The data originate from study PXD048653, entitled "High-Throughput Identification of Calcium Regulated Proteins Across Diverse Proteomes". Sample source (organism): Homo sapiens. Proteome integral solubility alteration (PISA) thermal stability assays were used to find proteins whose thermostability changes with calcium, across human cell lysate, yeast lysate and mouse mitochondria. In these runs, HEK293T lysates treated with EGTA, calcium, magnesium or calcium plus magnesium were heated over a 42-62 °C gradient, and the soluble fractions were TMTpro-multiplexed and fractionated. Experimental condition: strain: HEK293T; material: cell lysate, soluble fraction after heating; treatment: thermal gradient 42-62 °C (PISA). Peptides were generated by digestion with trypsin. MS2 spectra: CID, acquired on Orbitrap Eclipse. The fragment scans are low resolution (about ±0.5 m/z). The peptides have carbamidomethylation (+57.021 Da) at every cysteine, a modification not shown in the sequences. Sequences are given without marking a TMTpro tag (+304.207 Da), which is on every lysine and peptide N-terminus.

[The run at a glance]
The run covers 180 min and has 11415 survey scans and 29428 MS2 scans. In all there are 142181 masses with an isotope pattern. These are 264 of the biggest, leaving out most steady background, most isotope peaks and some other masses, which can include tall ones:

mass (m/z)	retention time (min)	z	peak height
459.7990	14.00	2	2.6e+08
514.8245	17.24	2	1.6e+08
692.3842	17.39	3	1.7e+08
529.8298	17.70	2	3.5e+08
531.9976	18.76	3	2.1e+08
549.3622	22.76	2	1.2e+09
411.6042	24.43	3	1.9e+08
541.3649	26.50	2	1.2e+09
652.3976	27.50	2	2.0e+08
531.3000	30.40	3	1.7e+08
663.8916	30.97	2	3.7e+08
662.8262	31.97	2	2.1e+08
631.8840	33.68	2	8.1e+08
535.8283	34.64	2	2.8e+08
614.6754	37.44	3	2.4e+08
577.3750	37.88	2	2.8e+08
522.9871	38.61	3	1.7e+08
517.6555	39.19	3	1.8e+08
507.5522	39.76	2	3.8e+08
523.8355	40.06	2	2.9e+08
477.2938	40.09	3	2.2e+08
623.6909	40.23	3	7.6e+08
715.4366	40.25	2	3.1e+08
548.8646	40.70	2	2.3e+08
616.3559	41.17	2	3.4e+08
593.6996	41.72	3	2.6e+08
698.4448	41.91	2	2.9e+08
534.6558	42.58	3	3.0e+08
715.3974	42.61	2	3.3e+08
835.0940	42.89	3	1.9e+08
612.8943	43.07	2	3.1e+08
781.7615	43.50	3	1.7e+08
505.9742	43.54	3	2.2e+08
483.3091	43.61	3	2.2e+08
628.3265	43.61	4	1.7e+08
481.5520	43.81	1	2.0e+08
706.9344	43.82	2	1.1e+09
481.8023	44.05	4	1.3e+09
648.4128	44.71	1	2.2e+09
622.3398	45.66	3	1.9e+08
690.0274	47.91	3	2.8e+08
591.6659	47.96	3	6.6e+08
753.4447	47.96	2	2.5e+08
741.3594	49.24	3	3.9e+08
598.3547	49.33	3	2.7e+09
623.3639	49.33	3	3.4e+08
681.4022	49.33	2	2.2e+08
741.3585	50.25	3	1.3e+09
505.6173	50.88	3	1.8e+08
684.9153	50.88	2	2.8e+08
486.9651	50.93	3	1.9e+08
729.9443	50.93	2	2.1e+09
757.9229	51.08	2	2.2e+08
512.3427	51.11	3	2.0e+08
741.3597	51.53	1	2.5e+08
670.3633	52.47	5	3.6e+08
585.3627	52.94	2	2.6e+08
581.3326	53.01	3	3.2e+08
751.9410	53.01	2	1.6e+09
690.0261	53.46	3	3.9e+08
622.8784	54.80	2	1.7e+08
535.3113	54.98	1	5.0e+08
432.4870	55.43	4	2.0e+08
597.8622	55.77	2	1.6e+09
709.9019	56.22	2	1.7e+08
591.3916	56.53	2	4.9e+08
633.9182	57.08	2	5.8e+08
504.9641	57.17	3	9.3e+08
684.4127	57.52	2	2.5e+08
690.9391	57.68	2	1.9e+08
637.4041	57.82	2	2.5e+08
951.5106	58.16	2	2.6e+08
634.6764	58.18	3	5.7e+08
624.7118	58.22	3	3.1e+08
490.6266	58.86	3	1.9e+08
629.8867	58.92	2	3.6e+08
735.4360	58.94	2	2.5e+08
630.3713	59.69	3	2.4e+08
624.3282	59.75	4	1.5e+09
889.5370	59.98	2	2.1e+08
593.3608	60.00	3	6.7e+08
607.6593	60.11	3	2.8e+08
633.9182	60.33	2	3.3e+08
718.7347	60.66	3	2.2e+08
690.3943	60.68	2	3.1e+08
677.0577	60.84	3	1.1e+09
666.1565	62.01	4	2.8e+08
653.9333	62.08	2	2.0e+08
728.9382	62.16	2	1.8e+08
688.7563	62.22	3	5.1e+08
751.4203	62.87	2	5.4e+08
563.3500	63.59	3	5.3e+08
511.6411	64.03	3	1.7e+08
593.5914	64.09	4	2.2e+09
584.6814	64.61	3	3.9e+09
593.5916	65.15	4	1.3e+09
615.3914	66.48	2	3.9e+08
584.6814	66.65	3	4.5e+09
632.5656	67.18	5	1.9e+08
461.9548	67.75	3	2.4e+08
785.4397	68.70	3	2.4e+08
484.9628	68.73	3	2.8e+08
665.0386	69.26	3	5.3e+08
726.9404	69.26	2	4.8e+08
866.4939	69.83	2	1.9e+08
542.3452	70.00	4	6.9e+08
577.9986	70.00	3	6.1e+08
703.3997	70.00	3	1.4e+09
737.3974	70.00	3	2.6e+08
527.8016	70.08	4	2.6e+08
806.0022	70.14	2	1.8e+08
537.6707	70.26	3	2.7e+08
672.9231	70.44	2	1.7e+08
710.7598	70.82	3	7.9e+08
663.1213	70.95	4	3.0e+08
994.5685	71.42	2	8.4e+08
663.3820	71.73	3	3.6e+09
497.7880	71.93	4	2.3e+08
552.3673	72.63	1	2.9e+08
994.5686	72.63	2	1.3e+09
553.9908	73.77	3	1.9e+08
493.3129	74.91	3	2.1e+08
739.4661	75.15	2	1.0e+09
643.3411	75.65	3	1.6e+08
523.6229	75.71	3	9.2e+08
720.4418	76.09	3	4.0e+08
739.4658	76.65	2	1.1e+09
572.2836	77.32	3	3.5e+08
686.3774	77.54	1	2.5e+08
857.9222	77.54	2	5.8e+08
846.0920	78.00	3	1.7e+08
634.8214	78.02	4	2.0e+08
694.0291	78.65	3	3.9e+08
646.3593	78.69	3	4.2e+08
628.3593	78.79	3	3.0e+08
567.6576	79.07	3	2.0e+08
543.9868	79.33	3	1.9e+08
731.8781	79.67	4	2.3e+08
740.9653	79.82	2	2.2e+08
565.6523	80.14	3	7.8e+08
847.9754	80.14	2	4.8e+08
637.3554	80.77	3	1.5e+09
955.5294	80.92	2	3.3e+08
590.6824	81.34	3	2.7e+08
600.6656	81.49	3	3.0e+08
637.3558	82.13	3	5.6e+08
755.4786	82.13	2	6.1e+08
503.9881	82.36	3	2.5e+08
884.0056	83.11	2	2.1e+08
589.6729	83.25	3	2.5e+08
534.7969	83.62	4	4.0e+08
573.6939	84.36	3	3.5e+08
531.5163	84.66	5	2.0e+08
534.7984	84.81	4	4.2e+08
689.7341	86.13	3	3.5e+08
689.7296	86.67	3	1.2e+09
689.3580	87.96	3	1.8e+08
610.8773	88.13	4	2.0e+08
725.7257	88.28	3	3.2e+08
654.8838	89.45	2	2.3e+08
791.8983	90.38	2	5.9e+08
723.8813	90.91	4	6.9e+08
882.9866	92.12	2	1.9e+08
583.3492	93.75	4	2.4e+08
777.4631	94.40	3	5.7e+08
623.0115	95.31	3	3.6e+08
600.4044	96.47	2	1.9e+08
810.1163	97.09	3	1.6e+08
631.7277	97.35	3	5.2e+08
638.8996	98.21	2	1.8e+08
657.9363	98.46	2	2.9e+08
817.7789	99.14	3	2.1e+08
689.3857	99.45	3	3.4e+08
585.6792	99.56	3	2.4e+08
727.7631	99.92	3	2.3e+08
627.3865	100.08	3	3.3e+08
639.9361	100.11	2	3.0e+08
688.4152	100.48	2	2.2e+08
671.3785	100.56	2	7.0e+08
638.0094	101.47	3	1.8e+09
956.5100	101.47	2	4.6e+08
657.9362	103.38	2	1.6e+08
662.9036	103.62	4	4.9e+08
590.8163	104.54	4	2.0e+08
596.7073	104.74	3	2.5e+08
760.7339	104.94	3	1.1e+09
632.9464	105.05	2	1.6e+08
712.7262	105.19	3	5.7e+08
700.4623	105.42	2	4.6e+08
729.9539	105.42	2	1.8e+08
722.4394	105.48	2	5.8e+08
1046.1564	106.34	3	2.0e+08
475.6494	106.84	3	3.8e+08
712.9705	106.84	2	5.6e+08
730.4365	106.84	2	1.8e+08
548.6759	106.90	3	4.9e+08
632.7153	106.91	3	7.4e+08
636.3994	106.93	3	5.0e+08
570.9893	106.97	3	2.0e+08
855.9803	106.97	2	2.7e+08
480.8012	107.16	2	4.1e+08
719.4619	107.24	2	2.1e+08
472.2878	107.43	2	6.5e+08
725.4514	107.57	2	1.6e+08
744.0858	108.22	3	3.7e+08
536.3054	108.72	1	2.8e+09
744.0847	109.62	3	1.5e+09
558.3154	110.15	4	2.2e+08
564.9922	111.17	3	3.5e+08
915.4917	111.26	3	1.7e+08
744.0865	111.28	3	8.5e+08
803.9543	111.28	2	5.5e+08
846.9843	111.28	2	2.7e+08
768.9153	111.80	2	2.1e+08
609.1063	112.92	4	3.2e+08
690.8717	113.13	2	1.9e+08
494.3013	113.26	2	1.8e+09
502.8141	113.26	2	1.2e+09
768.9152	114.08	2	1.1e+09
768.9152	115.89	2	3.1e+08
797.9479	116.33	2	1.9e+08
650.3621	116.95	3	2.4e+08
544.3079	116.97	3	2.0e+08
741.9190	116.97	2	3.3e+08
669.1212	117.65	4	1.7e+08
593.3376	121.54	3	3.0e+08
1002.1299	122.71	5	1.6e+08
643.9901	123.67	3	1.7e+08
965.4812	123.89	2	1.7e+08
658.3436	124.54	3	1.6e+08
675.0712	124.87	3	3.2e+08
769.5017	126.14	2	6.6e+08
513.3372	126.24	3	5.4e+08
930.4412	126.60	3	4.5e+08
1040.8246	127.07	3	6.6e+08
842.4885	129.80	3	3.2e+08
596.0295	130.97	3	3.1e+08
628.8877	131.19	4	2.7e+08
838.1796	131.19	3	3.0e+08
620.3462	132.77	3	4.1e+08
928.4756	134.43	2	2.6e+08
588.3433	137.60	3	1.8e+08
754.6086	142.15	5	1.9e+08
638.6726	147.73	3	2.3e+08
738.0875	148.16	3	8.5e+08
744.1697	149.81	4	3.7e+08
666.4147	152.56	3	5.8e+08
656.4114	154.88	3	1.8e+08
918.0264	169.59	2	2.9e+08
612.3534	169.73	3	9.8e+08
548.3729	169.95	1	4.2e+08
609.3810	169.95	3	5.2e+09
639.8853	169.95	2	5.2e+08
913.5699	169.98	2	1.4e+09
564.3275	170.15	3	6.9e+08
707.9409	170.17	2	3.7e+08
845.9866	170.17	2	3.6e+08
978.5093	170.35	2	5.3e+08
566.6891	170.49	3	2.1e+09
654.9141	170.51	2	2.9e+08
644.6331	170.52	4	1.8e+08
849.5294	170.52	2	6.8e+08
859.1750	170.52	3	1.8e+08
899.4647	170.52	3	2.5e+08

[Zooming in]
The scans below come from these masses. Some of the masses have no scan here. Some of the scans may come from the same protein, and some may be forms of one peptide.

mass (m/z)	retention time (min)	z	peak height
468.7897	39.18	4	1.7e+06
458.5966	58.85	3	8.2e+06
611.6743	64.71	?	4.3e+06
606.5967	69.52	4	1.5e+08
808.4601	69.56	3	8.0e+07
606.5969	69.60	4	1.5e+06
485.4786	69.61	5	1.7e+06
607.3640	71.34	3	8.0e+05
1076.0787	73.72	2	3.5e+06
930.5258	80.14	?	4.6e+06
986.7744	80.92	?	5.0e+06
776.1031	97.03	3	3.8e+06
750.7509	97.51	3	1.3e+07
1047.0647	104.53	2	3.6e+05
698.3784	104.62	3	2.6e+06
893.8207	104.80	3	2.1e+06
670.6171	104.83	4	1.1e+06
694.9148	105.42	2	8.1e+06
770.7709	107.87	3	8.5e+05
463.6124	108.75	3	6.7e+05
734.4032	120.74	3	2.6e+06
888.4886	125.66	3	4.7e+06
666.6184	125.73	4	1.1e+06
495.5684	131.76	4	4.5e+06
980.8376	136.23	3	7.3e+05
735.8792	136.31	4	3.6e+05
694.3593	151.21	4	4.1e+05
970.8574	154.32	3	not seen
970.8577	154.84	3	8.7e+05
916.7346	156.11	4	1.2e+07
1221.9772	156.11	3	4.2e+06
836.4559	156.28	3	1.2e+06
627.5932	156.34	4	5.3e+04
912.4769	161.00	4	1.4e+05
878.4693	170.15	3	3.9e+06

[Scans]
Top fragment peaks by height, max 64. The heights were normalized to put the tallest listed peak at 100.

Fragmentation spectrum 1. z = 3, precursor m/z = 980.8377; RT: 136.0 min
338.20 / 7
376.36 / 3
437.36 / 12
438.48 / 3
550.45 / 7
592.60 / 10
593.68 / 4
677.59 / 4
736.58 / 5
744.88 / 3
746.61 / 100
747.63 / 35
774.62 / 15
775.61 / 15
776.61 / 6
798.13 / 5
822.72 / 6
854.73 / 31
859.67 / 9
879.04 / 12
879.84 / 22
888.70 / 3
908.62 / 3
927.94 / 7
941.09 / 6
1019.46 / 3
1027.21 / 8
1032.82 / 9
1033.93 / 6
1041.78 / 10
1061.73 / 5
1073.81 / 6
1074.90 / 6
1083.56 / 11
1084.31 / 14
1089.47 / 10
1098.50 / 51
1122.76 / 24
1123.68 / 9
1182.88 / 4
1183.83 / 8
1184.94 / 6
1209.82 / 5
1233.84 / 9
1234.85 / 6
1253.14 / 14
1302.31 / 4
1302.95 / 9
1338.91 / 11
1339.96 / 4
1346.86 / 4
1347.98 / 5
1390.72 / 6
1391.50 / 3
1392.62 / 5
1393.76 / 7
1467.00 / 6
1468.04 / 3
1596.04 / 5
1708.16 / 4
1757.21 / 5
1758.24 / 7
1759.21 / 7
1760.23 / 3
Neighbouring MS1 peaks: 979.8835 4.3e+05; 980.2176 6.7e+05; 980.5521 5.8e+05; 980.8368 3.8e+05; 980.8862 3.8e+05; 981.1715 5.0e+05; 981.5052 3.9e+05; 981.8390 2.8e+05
What it could be:
- AAASMGDTLSEQQLGDSDIPVIVYR [99%]
From: Arf-GAP with Rho-GAP domain, ANK repeat and PH domain-containing protein 1 (ARAP1, Q96P48)
Annotation:
y2+ 338.20
y3+ 437.36
y4+ 550.45
y6+ 746.61
y7+ 859.67
y9+ 1061.73
y11+ 1233.84
y12+ 1346.86
b1+ 376.36
b5+ 736.58
b7+ 908.62
b9+ 1122.76
b10+ 1209.82
b11+ 1338.91
b12+ 1467.00
b13++ 798.13
b14++ 854.73
b18++ 1041.78
b19++ 1098.50
b23++ 1302.31
b18-H2O++ 1032.82
y3+ isotope 438.48
y6+ isotope 747.63
b9+ isotope 1123.68
y11+ isotope 1234.85
b11+ isotope 1339.96
b12+ isotope 1468.04

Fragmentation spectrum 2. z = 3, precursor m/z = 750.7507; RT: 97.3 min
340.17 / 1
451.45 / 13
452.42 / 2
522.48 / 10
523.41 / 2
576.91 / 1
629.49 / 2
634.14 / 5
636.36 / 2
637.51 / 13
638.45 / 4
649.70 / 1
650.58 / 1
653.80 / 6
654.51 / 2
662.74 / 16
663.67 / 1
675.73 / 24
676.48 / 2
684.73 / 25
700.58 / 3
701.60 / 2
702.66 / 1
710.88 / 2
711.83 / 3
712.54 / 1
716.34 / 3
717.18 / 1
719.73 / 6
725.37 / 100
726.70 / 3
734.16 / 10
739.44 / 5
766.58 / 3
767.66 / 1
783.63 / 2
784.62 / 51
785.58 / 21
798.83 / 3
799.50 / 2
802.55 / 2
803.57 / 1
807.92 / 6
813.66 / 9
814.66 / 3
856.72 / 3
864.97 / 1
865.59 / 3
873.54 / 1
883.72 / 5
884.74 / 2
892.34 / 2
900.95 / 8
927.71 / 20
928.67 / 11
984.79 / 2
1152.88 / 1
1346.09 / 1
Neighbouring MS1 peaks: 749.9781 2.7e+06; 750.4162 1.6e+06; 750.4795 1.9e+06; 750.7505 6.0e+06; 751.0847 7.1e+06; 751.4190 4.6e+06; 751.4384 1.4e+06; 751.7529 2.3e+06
What it could be:
- N[-17.0265]QVALNPQNTVFDAK [40%]
- NQ[-17.0265]VALNPQNTVFDAK [25%]
- NQVALN[-17.0265]PQNTVFDAK [10%]
- other [25%]
From: Heat shock 70 kDa protein 1A (HSPA1A, P0DMV8), if the peptide is right
Annotation (first sequence):
y1+ 451.45
y2+ 522.48
y3+ 637.51
y4+ 784.62
y5+ 883.72
y9++ 662.74
y10++ 719.73
b4+ 700.58
b5+ 813.66
b6+ 927.71
b9++ 634.14
b10++ 684.73
b11++ 734.16
b14++ 900.95
y4-H2O+ 766.58
y12-H2O++ 802.55
b10-H2O++ 675.73
b11-H2O++ 725.37
b12-H2O++ 798.83
y1+ isotope 452.42
y2+ isotope 523.41
y3+ isotope 638.45
b4+ isotope 701.60
y4-H2O+ isotope 767.66
y4+ isotope 785.58
b5+ isotope 814.66
y5+ isotope 884.74
b6+ isotope 928.67

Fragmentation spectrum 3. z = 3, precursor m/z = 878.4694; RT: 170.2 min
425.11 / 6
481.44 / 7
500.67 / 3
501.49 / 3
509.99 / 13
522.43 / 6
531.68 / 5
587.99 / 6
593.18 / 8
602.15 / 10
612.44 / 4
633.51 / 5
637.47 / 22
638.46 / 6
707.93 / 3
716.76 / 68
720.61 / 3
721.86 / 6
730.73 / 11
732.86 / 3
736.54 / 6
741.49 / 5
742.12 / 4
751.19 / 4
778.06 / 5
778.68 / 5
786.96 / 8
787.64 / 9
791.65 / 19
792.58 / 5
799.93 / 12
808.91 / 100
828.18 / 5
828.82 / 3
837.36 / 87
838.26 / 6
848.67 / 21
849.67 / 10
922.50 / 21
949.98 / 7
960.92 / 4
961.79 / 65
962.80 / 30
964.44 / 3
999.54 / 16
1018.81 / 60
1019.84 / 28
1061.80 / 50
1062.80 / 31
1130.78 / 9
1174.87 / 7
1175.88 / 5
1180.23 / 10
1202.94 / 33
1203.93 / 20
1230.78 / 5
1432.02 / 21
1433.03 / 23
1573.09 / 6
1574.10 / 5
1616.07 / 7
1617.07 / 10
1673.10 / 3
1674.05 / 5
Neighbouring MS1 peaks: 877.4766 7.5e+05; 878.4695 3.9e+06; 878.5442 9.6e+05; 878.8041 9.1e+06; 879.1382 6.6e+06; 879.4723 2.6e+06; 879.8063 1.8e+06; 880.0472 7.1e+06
What it could be:
- TINSAGLGPSPCLPDLVDFVTR [99%]
From: Zinc finger protein 318 (ZNF318, Q5VUA4)
Annotation:
y4+ 522.43
y5+ 637.47
y6+ 736.54
y7+ 849.67
y9+ 1061.80
y9++ 531.68
y10+ 1174.87
y10++ 587.99
y12+ 1432.02
y12++ 716.76
y14+ 1616.07
y14++ 808.91
y15+ 1673.10
y15++ 837.36
b3+ 633.51
b4+ 720.61
b5+ 791.65
b6+ 848.67
b7+ 961.79
b8+ 1018.81
b8++ 509.99
b10+ 1202.94
b10++ 602.15
b12++ 730.73
b13+ 1573.09
y13-H2O++ 751.19
y15-H2O++ 828.18
b2-H2O+ 501.49
y5+ isotope 638.46
b5+ isotope 792.58
b7+ isotope 962.80
b8+ isotope 1019.84
y9+ isotope 1062.80
y10+ isotope 1175.88
b10+ isotope 1203.93
b13+ isotope 1574.10

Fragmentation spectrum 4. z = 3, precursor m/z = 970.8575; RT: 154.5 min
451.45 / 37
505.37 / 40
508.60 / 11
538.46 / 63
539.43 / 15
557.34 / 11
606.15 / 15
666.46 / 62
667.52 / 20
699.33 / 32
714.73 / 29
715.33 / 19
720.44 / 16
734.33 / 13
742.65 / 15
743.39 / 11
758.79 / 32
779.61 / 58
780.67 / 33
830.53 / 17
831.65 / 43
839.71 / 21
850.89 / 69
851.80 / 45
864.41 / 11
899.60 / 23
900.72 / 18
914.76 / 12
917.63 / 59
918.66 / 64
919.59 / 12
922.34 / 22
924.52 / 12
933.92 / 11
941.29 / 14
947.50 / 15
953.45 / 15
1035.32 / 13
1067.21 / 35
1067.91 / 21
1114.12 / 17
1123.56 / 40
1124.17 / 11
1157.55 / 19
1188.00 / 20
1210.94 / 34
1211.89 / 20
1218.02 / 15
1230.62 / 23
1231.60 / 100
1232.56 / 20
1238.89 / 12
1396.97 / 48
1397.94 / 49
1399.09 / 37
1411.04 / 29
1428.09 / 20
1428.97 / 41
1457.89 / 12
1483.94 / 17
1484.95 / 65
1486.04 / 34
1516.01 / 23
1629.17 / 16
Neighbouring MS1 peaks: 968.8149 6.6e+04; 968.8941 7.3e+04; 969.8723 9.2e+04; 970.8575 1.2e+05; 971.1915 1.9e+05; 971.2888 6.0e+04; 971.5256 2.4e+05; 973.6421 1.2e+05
What it could be:
- VTPIDSPPVWSPEGYMALQSK [99%]
From: Protein PRRC2B (PRRC2B, Q5JSZ5)
Annotation:
y1+ 451.45
y2+ 538.46
y3+ 666.46
y4+ 779.61
y10++ 714.73
b2+ 505.37
b5+ 830.53
b6+ 917.63
b9+ 1210.94
b9++ 606.15
b10+ 1396.97
b10++ 699.33
b11+ 1483.94
b11++ 742.65
b18++ 1123.56
b20++ 1230.62
b6-H2O+ 899.60
y5+ or y12++ 850.89
y2+ isotope 539.43
y3+ isotope 667.52
y4+ isotope 780.67
b9+ isotope 1211.89
b10+ isotope 1397.94

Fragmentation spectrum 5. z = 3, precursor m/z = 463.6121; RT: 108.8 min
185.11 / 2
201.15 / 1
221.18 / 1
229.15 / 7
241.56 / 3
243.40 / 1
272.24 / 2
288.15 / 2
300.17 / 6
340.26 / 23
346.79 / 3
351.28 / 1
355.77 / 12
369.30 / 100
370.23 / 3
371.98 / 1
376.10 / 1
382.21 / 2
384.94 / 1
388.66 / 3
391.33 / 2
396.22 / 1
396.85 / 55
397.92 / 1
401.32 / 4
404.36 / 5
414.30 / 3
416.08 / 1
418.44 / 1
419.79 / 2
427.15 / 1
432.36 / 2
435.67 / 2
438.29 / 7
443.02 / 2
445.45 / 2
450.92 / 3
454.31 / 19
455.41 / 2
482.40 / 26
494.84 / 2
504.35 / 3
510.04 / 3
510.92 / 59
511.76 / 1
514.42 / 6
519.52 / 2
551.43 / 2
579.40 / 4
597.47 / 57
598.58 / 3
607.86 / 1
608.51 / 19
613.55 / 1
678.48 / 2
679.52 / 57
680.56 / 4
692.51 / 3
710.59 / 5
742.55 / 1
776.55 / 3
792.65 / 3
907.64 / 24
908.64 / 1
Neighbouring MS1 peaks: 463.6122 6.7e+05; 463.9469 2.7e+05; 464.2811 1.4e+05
What it could be:
- VGFALDLPPR [99%]
From: WW domain-binding protein 11 (WBP11, Q9Y2W2)
Annotation:
y3+ 369.30
y4+ 482.40
y5+ 597.47
y6+ 710.59
y6++ 355.77
y7++ 391.33
b1+ 404.36
b3+ 608.51
b4+ 679.52
b4++ 340.26
b5+ 792.65
b5++ 396.85
b6+ 907.64
b6++ 454.31
b7++ 510.92
y5-H2O+ 579.40
y6-H2O+ 692.51
y6-H2O++ 346.79
y3+ isotope 370.23
y5+ isotope 598.58
b4+ isotope 680.56
b6+ isotope 908.64

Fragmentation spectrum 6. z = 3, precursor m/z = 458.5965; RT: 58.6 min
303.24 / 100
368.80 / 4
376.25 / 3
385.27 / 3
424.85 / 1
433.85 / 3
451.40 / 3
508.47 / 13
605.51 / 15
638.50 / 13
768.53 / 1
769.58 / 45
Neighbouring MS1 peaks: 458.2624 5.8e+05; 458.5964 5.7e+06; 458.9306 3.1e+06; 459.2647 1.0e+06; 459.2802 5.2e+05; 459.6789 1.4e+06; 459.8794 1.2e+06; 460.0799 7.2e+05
What it could be:
- FADMPGK [99%]
From: WW domain-binding protein 11 (WBP11, Q9Y2W2)
Annotation:
y1+ 451.40
y2+ 508.47
y3+ 605.51
y3++ 303.24
y4++ 368.80
b3+ 638.50
b4+ 769.58
b4++ 385.27
b5++ 433.85
b4-H2O++ 376.25

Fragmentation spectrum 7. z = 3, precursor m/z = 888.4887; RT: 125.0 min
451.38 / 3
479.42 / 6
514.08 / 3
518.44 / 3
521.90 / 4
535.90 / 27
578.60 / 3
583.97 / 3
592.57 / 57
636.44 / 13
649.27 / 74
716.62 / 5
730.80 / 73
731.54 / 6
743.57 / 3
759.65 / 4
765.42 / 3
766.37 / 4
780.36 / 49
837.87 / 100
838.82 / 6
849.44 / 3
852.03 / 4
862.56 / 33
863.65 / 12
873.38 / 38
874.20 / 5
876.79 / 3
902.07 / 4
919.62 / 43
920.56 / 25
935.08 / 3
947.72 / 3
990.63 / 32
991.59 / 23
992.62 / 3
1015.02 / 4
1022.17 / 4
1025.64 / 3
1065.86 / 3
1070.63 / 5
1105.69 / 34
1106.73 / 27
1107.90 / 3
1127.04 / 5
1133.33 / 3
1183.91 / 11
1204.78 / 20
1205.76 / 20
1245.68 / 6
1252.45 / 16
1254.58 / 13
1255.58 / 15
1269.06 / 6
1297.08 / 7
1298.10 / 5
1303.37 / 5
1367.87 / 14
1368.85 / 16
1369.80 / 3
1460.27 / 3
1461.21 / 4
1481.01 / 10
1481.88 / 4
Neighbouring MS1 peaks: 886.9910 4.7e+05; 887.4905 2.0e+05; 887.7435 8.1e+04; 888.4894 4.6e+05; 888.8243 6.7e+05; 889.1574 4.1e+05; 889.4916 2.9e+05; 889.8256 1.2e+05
What it could be:
- RIGQPTLLLYVDAGPETMTQR [99%]
From: Adenylate kinase isoenzyme 1 (AK1, P00568)
Annotation:
y5+ 636.44
y6+ 765.42
y7+ 862.56
y8+ 919.62
y9+ 990.63
y10+ 1105.69
y11+ 1204.78
y12+ 1367.87
y13+ 1481.01
b4+ 759.65
b6++ 479.42
b7++ 535.90
b8+ 1183.91
b8++ 592.57
b9+ 1297.08
b9++ 649.27
b10++ 730.80
b11++ 780.36
b12++ 837.87
b13++ 873.38
y4-NH3+ 518.44
y7+ isotope 863.65
y8+ isotope 920.56
y9+ isotope 991.59
y10+ isotope 1106.73
b9+ isotope 1298.10
y13+ isotope 1481.88

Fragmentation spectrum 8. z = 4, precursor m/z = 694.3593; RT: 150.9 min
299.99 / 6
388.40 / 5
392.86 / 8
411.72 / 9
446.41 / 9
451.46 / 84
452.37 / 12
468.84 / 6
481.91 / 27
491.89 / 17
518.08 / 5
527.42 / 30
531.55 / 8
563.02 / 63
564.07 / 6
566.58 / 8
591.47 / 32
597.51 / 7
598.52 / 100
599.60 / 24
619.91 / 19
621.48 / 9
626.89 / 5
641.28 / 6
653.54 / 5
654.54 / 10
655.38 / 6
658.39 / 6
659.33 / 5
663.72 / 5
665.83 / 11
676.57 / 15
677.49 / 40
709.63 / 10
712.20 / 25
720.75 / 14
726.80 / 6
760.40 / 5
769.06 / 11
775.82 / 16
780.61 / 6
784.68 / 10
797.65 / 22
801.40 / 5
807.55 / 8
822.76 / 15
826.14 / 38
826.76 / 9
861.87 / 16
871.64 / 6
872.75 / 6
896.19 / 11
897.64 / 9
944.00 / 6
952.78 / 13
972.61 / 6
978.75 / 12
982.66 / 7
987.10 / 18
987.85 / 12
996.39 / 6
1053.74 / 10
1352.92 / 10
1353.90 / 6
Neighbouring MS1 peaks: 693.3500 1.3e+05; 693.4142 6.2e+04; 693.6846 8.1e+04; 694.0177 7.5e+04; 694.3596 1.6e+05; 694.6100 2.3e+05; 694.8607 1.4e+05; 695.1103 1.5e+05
What it could be:
- TATMLCAAGGNPDPEISWFK [99%]
From: Receptor-type tyrosine-protein phosphatase F (PTPRF, P10586)
Annotation:
y1+ 451.46
y2+ 598.52
y2++ 299.99
y3+ 784.68
y3++ 392.86
y4+ 871.64
y8++ 663.72
y9++ 712.20
y10++ 769.06
y11++ 797.65
y12++ 826.14
y13++ 861.87
b4+ 709.63
b6+ 982.66
b6++ 491.89
b7+ 1053.74
b7++ 527.42
b8++ 563.02
b9++ 591.47
b10++ 619.91
b11+ 1352.92
b15++ 896.19
b16++ 952.78
b17++ 996.39
b17-H2O++ 987.10
b5+ or b14-H2O++ 822.76
y1+ isotope 452.37
y2+ isotope 599.60
b11+ isotope 1353.90

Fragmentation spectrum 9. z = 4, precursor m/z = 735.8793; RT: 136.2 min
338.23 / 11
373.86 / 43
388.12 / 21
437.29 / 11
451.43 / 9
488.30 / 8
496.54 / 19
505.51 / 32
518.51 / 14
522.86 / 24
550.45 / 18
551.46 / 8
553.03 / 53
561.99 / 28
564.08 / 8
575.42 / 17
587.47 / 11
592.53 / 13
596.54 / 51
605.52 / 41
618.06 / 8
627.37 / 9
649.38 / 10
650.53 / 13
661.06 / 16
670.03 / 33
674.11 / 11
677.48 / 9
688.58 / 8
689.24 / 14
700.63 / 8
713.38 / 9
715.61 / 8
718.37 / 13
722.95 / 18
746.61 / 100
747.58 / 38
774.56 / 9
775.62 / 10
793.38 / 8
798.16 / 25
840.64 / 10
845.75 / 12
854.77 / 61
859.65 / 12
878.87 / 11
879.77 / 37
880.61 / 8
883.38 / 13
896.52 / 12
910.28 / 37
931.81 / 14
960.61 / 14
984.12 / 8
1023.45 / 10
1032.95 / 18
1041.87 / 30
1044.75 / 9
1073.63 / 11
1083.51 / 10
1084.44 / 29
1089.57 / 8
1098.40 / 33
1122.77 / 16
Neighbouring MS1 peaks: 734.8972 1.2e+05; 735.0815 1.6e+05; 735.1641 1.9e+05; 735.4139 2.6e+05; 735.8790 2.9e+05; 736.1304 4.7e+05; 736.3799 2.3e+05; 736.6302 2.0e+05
Same neutral mass as scan 1, at another charge and at about the same time. Recurring here: that scan's b14++, b18++, b19++, y2+, y3+, y4+, y6+ and y7+.
What it could be:
- AAASMGDTLSEQQLGDSDIPVIVYR [90%]
From: Arf-GAP with Rho-GAP domain, ANK repeat and PH domain-containing protein 1 (ARAP1, Q96P48)
Annotation:
y2+ 338.23
y3+ 437.29
y4+ 550.45
y5+ 649.38
y6+ 746.61
y6++ 373.86
y7+ 859.65
y12++ 674.11
y16++ 910.28
b3+ 518.51
b4+ 605.52
b9+ 1122.77
b13++ 798.16
b14++ 854.77
b15++ 883.38
b17++ 984.12
b18++ 1041.87
b19++ 1098.40
b4-H2O+ 587.47
b6-H2O+ 775.62
b14-H2O++ 845.75
b16-H2O++ 931.81
y4+ isotope 551.46
y6+ isotope 747.58

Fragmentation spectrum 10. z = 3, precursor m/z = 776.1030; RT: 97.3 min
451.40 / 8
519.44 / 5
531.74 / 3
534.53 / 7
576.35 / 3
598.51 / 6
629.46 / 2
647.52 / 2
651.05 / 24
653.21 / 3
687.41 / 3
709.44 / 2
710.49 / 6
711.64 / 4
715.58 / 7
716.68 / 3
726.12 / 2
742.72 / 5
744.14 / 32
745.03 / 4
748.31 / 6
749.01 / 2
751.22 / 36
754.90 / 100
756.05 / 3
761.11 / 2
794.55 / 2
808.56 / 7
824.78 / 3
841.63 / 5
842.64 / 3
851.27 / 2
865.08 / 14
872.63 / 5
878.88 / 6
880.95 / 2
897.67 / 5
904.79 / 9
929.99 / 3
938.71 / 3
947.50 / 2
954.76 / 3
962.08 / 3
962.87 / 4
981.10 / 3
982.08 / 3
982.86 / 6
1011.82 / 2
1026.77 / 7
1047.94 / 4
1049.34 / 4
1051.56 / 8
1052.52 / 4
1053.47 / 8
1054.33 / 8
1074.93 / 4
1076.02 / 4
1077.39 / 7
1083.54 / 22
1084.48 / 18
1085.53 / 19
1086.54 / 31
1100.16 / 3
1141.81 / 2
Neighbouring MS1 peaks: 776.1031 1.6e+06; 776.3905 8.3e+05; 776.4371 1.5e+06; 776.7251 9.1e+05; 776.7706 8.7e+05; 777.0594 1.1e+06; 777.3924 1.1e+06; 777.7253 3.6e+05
What it could be:
- VDYKADEWLM[+15.9949]K [99%]
From: Myosin-10 (MYH10, P35580) (or a close relative)
Annotation:
y1+ 451.40
y2+ 598.51
y4+ 897.67
y5+ 1026.77
y6+ 1141.81
y9++ 904.79
b2+ 519.44
b6++ 651.05
b9++ 865.08

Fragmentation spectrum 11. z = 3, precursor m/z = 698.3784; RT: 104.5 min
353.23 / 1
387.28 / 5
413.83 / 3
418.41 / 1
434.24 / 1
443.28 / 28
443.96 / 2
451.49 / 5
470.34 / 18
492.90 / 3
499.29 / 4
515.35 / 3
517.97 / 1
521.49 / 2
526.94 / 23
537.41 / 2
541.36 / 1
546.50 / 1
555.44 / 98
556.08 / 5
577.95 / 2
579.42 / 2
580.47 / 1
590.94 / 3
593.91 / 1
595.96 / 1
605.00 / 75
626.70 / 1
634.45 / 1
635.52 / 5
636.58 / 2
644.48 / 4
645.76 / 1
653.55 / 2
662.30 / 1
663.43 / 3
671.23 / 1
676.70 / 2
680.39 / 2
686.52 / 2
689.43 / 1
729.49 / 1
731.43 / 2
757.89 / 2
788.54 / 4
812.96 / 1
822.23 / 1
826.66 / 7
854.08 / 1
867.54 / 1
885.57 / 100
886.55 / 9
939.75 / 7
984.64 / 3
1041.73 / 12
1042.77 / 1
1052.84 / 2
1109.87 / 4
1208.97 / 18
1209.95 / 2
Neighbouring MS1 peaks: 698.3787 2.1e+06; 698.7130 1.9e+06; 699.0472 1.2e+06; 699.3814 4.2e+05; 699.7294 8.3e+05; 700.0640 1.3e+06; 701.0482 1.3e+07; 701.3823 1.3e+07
What it could be:
- LSSAYLLGVPGSEQPDR [99%]
From: Arf-GAP with Rho-GAP domain, ANK repeat and PH domain-containing protein 1 (ARAP1, Q96P48)
Annotation:
y3+ 387.28
y4+ 515.35
y5+ 644.48
y6+ 731.43
y7+ 788.54
y8+ 885.57
y8++ 443.28
y9+ 984.64
y9++ 492.90
y10+ 1041.73
b4+ 663.43
b5+ 826.66
b6+ 939.75
b6++ 470.34
b7+ 1052.84
b7++ 526.94
b8+ 1109.87
b8++ 555.44
b9+ 1208.97
b9++ 605.00
y8+ isotope 886.55
y10+ isotope 1042.77
b9+ isotope 1209.95

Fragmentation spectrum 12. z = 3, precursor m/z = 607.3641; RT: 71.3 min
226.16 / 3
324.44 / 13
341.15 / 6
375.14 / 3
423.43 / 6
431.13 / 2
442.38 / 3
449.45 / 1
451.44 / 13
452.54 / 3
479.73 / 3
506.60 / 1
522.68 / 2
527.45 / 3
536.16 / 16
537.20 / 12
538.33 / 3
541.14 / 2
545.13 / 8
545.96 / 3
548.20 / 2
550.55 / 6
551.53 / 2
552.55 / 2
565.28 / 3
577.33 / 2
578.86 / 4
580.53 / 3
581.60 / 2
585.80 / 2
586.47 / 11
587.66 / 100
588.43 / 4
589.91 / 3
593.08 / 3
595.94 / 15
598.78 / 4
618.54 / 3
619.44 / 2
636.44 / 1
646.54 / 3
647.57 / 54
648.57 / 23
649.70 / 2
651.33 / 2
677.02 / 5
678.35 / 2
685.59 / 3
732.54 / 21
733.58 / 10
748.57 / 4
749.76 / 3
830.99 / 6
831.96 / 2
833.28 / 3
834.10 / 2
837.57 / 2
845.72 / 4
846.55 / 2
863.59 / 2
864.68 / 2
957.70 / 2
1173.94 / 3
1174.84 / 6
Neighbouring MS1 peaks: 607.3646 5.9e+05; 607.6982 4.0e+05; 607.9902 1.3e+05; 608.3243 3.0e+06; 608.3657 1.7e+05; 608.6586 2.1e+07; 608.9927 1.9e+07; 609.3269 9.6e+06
What it could be:
- SLLNPQDTPVK [99%]
From: Zinc finger protein 318 (ZNF318, Q5VUA4)
Annotation:
y1+ 451.44
y2+ 550.55
y3+ 647.57
y3++ 324.44
y4+ 748.57
y5+ 863.59
y7++ 545.13
b3+ 618.54
b4+ 732.54
b6+ 957.70
b8++ 587.66
b10++ 685.59
y7-H2O++ 536.16
y1+ isotope 452.54
y2+ isotope 551.53
y3+ isotope 648.57
b4+ isotope 733.58

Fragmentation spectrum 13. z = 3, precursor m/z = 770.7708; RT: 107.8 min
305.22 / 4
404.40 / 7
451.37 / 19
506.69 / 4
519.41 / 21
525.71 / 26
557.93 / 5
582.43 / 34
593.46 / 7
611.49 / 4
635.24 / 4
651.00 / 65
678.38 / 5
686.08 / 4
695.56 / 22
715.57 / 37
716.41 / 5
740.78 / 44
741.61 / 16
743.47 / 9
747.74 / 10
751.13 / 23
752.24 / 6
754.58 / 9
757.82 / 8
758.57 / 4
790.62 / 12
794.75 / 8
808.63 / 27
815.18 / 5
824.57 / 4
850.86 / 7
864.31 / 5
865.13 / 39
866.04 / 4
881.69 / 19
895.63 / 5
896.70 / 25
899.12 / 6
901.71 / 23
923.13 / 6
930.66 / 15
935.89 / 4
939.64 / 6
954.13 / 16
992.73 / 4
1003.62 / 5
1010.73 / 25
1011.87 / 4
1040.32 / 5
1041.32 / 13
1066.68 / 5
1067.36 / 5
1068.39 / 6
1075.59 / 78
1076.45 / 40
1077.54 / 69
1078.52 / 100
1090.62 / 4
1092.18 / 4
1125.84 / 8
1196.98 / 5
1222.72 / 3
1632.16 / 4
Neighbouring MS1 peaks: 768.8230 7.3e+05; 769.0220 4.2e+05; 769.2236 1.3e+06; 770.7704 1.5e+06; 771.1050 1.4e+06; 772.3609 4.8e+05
Relative to scan 10, this peptide measures about 16.00 Da lighter. Recurring here: that scan's b2+, b6++, b9++ and y1+. Shifted by that mass, divided by the ion's charge: scan 10's y2+ to 582.43, y4+ to 881.69, y5+ to 1010.73, y6+ to 1125.84, y9++ to 896.70.
What it could be:
- VDYKADEWLMK [99%]
From: Myosin-10 (MYH10, P35580) (or a close relative)
Annotation:
y1+ 451.37
y2+ 582.43
y3+ 695.56
y4+ 881.69
y5+ 1010.73
y6+ 1125.84
y8++ 815.18
y9++ 896.70
y10++ 954.13
b1+ 404.40
b2+ 519.41
b4++ 557.93
b5++ 593.46
b6++ 651.00
b7++ 715.57
b8++ 808.63
b9++ 865.13
b10++ 930.66
y5-H2O+ 992.73
y5+ isotope 1011.87

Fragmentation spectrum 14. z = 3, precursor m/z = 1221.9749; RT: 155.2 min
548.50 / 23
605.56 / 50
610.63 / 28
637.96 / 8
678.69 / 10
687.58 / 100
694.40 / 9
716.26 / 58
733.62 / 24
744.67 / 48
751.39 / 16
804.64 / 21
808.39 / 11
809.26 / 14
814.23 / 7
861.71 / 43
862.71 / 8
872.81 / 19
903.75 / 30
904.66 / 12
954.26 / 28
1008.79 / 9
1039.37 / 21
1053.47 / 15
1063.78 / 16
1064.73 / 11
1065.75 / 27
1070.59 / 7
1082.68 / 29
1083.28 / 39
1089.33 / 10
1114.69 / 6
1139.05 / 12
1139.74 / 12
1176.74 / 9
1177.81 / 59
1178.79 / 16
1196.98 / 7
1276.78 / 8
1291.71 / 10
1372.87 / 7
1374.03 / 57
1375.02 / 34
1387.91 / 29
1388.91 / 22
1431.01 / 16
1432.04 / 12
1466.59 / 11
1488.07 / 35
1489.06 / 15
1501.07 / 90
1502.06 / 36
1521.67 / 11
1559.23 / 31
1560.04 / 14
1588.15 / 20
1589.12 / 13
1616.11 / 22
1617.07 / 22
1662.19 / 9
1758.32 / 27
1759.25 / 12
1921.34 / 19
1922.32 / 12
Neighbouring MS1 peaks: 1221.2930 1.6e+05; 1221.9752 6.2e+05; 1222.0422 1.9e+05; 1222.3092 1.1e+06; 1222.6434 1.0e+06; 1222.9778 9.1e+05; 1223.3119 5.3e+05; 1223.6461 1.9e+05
What it could be:
- ELEQVCNPIISGLYQGAGGPGPGGFGAQGPK [99%]
From: Heat shock 70 kDa protein 1A (HSPA1A, P0DMV8)
Annotation:
y2+ 548.50
y3+ 605.56
y4+ 733.62
y6+ 861.71
y7+ 1008.79
y8+ 1065.75
y10++ 610.63
y11+ 1276.78
y12+ 1374.03
y12++ 687.58
y13++ 716.26
y14+ 1488.07
y14++ 744.67
y17++ 872.81
y18++ 954.26
y20++ 1039.37
y21++ 1082.68
b5+ 903.75
b6+ 1063.78
b7+ 1177.81
b9+ 1387.91
b10+ 1501.07
b11+ 1588.15
b13+ 1758.32
b14+ 1921.34
b17++ 1089.33
b27++ 1466.59
b28-H2O++ 1521.67
y5+ or b4+ 804.64
y13+ or y27++ 1431.01
b29++ or y15+ 1559.23
y16+ or y30++ 1616.11
y6+ isotope 862.71
b5+ isotope 904.66
b6+ isotope 1064.73
b7+ isotope 1178.79
y12+ isotope 1375.02
b9+ isotope 1388.91
y14+ isotope 1489.06
b10+ isotope 1502.06
b11+ isotope 1589.12
b13+ isotope 1759.25
b14+ isotope 1922.32

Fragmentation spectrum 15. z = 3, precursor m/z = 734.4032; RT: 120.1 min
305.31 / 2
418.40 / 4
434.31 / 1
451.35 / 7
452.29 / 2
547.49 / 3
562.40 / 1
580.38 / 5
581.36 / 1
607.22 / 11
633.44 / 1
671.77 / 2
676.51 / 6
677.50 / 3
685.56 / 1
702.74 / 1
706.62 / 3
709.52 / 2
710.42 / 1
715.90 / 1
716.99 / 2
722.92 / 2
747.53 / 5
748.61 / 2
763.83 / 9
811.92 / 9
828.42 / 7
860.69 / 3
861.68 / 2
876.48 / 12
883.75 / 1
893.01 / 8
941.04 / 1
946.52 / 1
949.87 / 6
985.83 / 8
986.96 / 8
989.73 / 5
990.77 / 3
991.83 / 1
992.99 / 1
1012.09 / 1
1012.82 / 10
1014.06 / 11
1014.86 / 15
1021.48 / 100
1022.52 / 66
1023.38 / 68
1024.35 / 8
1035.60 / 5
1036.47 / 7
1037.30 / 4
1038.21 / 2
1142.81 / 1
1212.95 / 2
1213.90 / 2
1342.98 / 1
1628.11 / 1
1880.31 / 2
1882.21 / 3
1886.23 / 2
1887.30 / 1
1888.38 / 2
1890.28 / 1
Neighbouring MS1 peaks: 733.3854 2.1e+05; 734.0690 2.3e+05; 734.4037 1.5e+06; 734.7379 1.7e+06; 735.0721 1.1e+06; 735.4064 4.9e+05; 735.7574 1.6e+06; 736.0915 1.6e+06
What it could be:
- LEEALEAKEEFER [99%]
From: Myosin-10 (MYH10, P35580)
Annotation:
y3+ 451.35
y4+ 580.38
y5+ 709.52
y7++ 607.22
y10++ 763.83
b1+ 418.40
b2+ 547.49
b3+ 676.51
b4+ 747.53
b5+ 860.69
b6+ 989.73
b9++ 811.92
b10++ 876.48
b11++ 949.87
b12++ 1014.06
y3+ isotope 452.29
y4+ isotope 581.36
b3+ isotope 677.50
y5+ isotope 710.42
b4+ isotope 748.61
b5+ isotope 861.68
b6+ isotope 990.77

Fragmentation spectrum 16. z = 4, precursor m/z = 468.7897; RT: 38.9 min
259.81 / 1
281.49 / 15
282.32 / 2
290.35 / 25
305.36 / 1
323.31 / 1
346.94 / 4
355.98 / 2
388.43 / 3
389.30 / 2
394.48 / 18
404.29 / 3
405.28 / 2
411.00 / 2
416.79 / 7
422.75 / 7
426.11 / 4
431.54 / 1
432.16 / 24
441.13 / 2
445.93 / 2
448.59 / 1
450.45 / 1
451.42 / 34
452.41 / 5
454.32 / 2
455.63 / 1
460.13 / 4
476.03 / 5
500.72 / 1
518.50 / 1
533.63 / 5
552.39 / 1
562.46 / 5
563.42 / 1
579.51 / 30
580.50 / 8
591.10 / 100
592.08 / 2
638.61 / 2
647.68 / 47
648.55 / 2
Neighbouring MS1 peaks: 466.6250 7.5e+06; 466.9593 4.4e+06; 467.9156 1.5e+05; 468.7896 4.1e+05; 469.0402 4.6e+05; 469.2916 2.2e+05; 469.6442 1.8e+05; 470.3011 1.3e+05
What it could be:
- VNKDDIQK [99%]
From: Myosin-10 (MYH10, P35580) (or a close relative)
Annotation:
y1+ 451.42
y2+ 579.51
y2++ 290.35
y3++ 346.94
b3++ 476.03
b4++ 533.63
b5++ 591.10
b6++ 647.68
y2-NH3+ 562.46
y1+ isotope 452.41
y2-NH3+ isotope 563.42
y2+ isotope 580.50

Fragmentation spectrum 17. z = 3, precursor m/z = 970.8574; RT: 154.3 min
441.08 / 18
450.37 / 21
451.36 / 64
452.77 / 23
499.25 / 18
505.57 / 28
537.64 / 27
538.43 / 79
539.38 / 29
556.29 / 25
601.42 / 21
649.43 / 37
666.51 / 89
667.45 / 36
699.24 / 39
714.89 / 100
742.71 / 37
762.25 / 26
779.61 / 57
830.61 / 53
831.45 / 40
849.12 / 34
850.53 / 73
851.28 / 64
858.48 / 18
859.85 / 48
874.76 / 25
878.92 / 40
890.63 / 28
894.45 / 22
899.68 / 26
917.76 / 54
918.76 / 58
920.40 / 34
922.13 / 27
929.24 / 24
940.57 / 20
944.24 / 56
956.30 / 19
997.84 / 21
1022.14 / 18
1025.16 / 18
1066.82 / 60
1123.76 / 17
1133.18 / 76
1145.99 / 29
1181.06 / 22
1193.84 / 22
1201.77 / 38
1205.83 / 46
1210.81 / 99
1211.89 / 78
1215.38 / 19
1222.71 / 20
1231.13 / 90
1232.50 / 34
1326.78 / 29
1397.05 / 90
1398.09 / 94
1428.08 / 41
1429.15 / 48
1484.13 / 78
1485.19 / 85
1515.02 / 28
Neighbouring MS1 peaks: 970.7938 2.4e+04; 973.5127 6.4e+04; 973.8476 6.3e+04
The same precursor as scan 4 and at about the same time. Recurring here: that scan's b9+, b10+, b10++, b11++, y1+, y2+, y3+ and y4+.
What it could be:
- VTPIDSPPVWSPEGYMALQSK [99%]
From: Protein PRRC2B (PRRC2B, Q5JSZ5)
Annotation:
y1+ 451.36
y2+ 538.43
y3+ 666.51
y4+ 779.61
y5+ 850.53
y8+ 1201.77
y8++ 601.42
y10+ 1428.08
y11+ 1515.02
y15++ 997.84
b2+ 505.57
b5+ 830.61
b6+ 917.76
b9+ 1210.81
b10+ 1397.05
b10++ 699.24
b11++ 742.71
b17++ 1066.82
b6-H2O+ 899.68
b16-H2O++ 1022.14
y2+ isotope 539.38
y3+ isotope 667.45
b9+ isotope 1211.89
b10+ isotope 1398.09

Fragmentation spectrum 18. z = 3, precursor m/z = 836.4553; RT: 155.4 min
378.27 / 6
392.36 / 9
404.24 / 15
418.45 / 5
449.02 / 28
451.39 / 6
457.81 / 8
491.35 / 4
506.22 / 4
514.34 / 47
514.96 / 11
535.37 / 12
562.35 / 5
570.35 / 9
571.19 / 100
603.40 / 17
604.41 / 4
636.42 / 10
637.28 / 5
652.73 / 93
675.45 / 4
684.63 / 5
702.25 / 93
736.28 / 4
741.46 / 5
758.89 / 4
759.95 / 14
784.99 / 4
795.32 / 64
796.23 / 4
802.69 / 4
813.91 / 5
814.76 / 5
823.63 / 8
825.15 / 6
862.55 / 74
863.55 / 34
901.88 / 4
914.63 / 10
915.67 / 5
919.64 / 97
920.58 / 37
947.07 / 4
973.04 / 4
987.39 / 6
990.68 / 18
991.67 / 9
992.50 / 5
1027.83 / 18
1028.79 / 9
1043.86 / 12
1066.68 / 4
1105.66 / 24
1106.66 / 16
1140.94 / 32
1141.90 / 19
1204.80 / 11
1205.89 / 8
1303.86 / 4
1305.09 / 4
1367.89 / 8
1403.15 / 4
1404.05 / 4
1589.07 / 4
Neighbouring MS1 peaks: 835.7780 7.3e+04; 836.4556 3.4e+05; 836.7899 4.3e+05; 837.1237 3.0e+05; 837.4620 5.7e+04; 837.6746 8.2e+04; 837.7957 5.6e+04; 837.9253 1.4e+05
Against scan 7, this peptide measures about 156.10 Da lighter. Shared peaks include that scan's y5+, y7+, y8+, y9+, y10+, y11+ and y12+. Moved by the same mass, divided by the ion's charge: scan 7's b8+ to 1027.83 (b7+ here), b9+ to 1140.94 (b8+ here), b9++ to 571.19 (b8++ here), b10++ to 652.73 (b9++ here), b11++ to 702.25 (b10++ here).
What it could be:
- IGQPTLLLYVDAGPETMTQR [99%]
From: Adenylate kinase isoenzyme 1 (AK1, P00568)
Annotation:
y3+ 404.24
y4+ 535.37
y5+ 636.42
y7+ 862.55
y8+ 919.64
y9+ 990.68
y10+ 1105.66
y11+ 1204.80
y12+ 1367.89
y12++ 684.63
b1+ 418.45
b6+ 914.63
b7+ 1027.83
b8+ 1140.94
b8++ 571.19
b9+ 1303.86
b9++ 652.73
b10+ 1403.15
b10++ 702.25
b12+ 1589.07
b12++ 795.32
b13++ 823.63
b16++ 987.39
y12-H2O++ 675.45
b13-H2O++ 814.76
b17-H2O++ 1043.86
y5+ isotope 637.28
y7+ isotope 863.55
b6+ isotope 915.67
y8+ isotope 920.58
y9+ isotope 991.67
b7+ isotope 1028.79
y10+ isotope 1106.66
b8+ isotope 1141.90
y11+ isotope 1205.89
b10+ isotope 1404.05

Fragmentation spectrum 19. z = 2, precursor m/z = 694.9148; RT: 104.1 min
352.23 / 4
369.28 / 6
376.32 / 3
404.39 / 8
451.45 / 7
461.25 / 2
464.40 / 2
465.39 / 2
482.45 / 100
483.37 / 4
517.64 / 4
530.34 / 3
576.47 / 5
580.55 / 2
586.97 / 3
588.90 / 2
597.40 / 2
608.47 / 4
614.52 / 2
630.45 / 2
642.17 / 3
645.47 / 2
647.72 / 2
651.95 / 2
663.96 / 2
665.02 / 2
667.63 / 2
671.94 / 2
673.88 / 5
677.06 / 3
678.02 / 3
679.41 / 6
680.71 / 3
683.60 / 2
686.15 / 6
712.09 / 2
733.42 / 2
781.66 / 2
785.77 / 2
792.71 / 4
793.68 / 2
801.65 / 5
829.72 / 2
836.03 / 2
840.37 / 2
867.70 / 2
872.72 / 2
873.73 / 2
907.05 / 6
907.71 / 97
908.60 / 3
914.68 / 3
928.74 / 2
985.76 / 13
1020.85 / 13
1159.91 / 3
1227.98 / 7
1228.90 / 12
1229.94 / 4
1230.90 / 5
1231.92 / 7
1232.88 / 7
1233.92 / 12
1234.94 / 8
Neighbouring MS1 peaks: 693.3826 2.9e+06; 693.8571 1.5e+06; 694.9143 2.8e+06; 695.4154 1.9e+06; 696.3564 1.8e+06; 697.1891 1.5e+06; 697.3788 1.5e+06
The same neutral mass as scan 5, in a different charge state, but 5 min earlier. The peaks in common include scan 5's b1+, b3+, b4+, b5+, b6+, y3+, y4+ and y5+.
What it could be:
- VGFALDLPPR [99%]
From: WW domain-binding protein 11 (WBP11, Q9Y2W2)
Annotation:
y3+ 369.28
y4+ 482.45
y5+ 597.40
y7+ 781.66
y8+ 928.74
y9+ 985.76
b1+ 404.39
b3+ 608.47
b4+ 679.41
b5+ 792.71
b6+ 907.71
b7+ 1020.85
y3-NH3+ 352.23
a1+ 376.32
p-H2O++ 686.15
y4+ isotope 483.37
b5+ isotope 793.68
b6+ isotope 908.60

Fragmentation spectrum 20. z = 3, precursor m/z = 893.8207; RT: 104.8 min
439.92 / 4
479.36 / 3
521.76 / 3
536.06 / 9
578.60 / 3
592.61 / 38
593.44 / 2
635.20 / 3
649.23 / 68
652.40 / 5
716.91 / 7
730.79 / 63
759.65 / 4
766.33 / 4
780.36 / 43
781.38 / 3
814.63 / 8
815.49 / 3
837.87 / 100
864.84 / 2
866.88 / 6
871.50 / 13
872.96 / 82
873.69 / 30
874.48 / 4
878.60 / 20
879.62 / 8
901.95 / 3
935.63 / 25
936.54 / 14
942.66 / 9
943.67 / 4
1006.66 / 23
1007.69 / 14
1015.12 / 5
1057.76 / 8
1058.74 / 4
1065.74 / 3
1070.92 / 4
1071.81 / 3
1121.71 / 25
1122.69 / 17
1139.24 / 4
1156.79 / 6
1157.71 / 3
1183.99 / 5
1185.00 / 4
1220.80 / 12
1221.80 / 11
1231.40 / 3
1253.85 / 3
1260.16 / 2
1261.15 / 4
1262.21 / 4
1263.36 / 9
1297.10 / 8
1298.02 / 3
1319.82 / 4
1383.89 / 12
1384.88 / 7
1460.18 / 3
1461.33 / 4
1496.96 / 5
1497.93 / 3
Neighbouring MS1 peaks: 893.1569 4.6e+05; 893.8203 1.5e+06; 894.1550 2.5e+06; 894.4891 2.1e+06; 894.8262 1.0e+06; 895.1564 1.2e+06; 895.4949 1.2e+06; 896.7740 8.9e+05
Against scan 7, the neutral mass is about 16.00 Da heavier. The peaks in common include that scan's b8+, b8++, b9+, b9++, b10++, b11++, b12++ and b13++. Shifted by that mass: scan 7's y7+ to 878.60, y8+ to 935.63, y9+ to 1006.66, y10+ to 1121.71, y11+ to 1220.80.
What it could be:
- RIGQPTLLLYVDAGPETM[+15.9949]TQR [99%]
From: Adenylate kinase isoenzyme 1 (AK1, P00568)
Annotation:
y7+ 878.60
y7++ 439.92
y8+ 935.63
y9+ 1006.66
y10+ 1121.71
y11+ 1220.80
y12+ 1383.89
y13+ 1496.96
b4+ 759.65
b7+ 1070.92
b7++ 536.06
b8+ 1183.99
b8++ 592.61
b9+ 1297.10
b9++ 649.23
b10+ 1460.18
b10++ 730.79
b11++ 780.36
b12++ 837.87
b13++ 872.96
b14++ 901.95
y7+ isotope 879.62
y8+ isotope 936.54
y9+ isotope 1007.69
b7+ isotope 1071.81
y10+ isotope 1122.69
b8+ isotope 1185.00
b9+ isotope 1298.02
y12+ isotope 1384.88
y13+ isotope 1497.93

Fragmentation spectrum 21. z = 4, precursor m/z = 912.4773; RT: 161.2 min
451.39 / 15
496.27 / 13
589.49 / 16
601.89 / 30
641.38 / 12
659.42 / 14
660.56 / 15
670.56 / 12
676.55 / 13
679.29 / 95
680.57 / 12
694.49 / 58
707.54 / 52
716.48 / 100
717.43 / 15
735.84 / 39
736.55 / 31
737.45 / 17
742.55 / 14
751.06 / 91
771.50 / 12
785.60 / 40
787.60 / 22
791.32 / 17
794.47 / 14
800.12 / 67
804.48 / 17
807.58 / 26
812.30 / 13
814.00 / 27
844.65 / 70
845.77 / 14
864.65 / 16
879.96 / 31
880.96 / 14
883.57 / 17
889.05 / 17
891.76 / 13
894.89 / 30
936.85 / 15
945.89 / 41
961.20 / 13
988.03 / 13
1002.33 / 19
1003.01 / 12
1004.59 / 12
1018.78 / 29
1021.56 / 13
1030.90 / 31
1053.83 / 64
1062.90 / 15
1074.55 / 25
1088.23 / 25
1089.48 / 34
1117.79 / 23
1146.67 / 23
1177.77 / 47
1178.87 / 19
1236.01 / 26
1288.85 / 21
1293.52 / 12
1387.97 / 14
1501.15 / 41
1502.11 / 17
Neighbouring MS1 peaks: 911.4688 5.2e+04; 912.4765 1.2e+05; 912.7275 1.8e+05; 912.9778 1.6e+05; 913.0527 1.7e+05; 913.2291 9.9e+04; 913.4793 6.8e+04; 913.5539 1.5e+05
Relative to scan 14, the neutral mass is about 17.02 Da lighter. The peaks in common include scan 14's b7+, b9+, b10+ and b17++. Moved by the same mass, divided by the ion's charge: that scan's y4+ to 716.48, y6+ to 844.65, y12++ to 679.29, y13++ to 707.54, y18++ to 945.89.
What it could be:
- ELEQVCNPIISGLYQGAGGPGPGGFGAQ[-17.0265]GPK [70%]
- other [30%]
From: Heat shock 70 kDa protein 1A (HSPA1A, P0DMV8), if the peptide is right
Annotation:
y1+ 451.39
y4+ 716.48
y5+ 787.60
y6+ 844.65
y12++ 679.29
y13++ 707.54
y15++ 771.50
y16++ 800.12
y18++ 945.89
y19++ 1002.33
y20++ 1030.90
y24++ 1236.01
b3+ 676.55
b4+ 804.48
b7+ 1177.77
b9+ 1387.97
b10+ 1501.15
b16++ 1053.83
b17++ 1089.48
b18++ 1117.79
y4+ isotope 717.43
y6+ isotope 845.77
b7+ isotope 1178.87
b10+ isotope 1502.11

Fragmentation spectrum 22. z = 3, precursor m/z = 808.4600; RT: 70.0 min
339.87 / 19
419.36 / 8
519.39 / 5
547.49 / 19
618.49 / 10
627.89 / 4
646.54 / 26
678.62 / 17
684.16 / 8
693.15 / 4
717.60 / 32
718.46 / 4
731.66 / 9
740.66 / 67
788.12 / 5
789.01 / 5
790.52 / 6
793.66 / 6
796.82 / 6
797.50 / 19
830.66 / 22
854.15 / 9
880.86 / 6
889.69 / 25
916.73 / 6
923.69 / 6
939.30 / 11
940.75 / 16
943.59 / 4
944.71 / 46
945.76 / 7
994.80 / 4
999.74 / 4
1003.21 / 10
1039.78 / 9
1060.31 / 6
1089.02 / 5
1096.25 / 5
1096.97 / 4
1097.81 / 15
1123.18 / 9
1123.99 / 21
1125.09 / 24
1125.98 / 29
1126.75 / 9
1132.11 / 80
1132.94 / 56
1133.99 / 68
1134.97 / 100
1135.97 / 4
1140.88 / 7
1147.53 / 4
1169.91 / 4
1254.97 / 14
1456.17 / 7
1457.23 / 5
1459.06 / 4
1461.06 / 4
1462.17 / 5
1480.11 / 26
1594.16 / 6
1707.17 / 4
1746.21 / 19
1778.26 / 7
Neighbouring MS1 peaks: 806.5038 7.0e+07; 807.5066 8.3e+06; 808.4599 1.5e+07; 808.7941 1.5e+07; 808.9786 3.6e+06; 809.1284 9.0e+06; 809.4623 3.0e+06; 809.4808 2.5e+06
What it could be:
- NQVALNPQNTVFDAKR [99%]
From: Heat shock 70 kDa protein 1A (HSPA1A, P0DMV8)
Annotation:
y3+ 678.62
y3++ 339.87
y4+ 793.66
y5+ 940.75
y6+ 1039.78
y7+ 1140.88
y8+ 1254.97
y8++ 627.89
y10+ 1480.11
y10++ 740.66
y11+ 1594.16
y11++ 797.50
y12+ 1707.17
y12++ 854.15
y13+ 1778.26
y13++ 889.69
y14++ 939.30
y15++ 1003.21
b2+ 547.49
b3+ 646.54
b4+ 717.60
b5+ 830.66
b6+ 944.71
b8+ 1169.91
b10++ 693.15
b13+ 1746.21
b15++ 1125.09
y5-NH3+ 923.69
y10-H2O++ 731.66
b10-H2O++ 684.16
a2+ 519.39
a3+ 618.49
a6+ 916.73
b1+ or y8+++ 419.36
b4+ isotope 718.46
b6+ isotope 945.76

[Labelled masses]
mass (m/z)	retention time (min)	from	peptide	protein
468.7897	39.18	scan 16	VNKDDIQK	MYH10 (or a close relative)
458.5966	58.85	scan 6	FADMPGK	WBP11
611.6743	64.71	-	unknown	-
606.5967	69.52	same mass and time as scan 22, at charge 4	NQVALNPQNTVFDAKR	HSPA1A
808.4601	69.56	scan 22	NQVALNPQNTVFDAKR	HSPA1A
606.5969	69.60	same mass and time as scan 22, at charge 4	NQVALNPQNTVFDAKR	HSPA1A
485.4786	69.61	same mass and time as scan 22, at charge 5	NQVALNPQNTVFDAKR	HSPA1A
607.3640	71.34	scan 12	SLLNPQDTPVK	ZNF318
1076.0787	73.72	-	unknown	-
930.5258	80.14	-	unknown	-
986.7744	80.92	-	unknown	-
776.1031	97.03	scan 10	VDYKADEWLM[+15.9949]K	MYH10 (or a close relative)
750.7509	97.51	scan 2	N[-17.0265]QVALNPQNTVFDAK (only a guess)	HSPA1A, if the peptide is right
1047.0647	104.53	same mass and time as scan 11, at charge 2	LSSAYLLGVPGSEQPDR	ARAP1
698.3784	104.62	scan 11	LSSAYLLGVPGSEQPDR	ARAP1
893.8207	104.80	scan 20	RIGQPTLLLYVDAGPETM[+15.9949]TQR	AK1
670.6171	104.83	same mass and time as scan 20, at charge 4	RIGQPTLLLYVDAGPETM[+15.9949]TQR	AK1
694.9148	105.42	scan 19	VGFALDLPPR	WBP11
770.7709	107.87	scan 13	VDYKADEWLMK	MYH10 (or a close relative)
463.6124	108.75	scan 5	VGFALDLPPR	WBP11
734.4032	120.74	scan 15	LEEALEAKEEFER	MYH10
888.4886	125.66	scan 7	RIGQPTLLLYVDAGPETMTQR	AK1
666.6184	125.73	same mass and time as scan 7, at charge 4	RIGQPTLLLYVDAGPETMTQR	AK1
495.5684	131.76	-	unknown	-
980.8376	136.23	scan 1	AAASMGDTLSEQQLGDSDIPVIVYR	ARAP1
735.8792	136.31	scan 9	AAASMGDTLSEQQLGDSDIPVIVYR	ARAP1
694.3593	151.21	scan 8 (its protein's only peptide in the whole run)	TATMLCAAGGNPDPEISWFK	PTPRF (rests on one peptide)
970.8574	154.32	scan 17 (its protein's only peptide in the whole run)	VTPIDSPPVWSPEGYMALQSK	PRRC2B (rests on one peptide)
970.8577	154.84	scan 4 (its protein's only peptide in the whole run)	VTPIDSPPVWSPEGYMALQSK	PRRC2B (rests on one peptide)
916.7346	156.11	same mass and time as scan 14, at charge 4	ELEQVCNPIISGLYQGAGGPGPGGFGAQGPK	HSPA1A
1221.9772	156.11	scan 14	ELEQVCNPIISGLYQGAGGPGPGGFGAQGPK	HSPA1A
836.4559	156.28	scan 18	IGQPTLLLYVDAGPETMTQR	AK1
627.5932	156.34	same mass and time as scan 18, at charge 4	IGQPTLLLYVDAGPETMTQR	AK1
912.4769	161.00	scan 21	ELEQVCNPIISGLYQGAGGPGPGGFGAQ[-17.0265]GPK (uncertain)	HSPA1A, if the peptide is right
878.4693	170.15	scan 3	TINSAGLGPSPCLPDLVDFVTR	ZNF318

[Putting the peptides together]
- Scans 1, 9 and 11: 2 peptides of Arf-GAP with Rho-GAP domain, ANK repeat and PH domain-containing protein 1 (ARAP1, Q96P48). These scans cover residues 427-443 and 952-976 of its 1450 residues.
- Scans 3 and 12: 2 peptides of Zinc finger protein 318 (ZNF318, Q5VUA4). These scans cover residues 1876-1886 and 2157-2178 of its 2279 residues.
- Scans 5, 6 and 19: 2 peptides of WW domain-binding protein 11 (WBP11, Q9Y2W2). These scans cover residues 219-228 and 310-316 of its 641 residues.
- Scans 7, 18 and 20: 2 peptides of Adenylate kinase isoenzyme 1 (AK1, P00568). These scans cover residues 108-128 of its 194 residues.
- Scans 10, 13, 15 and 16: 3 peptides of Myosin-10 (MYH10, P35580). These scans cover residues 71-78, 584-594 and 1492-1504 of its 1976 residues. 2 of the peptides could also come from a close relative.
- Scans 14 and 22: 2 peptides of Heat shock 70 kDa protein 1A (HSPA1A, P0DMV8). These scans cover residues 57-72 and 598-628 of its 641 residues. Scans 2 and 21 may belong here too.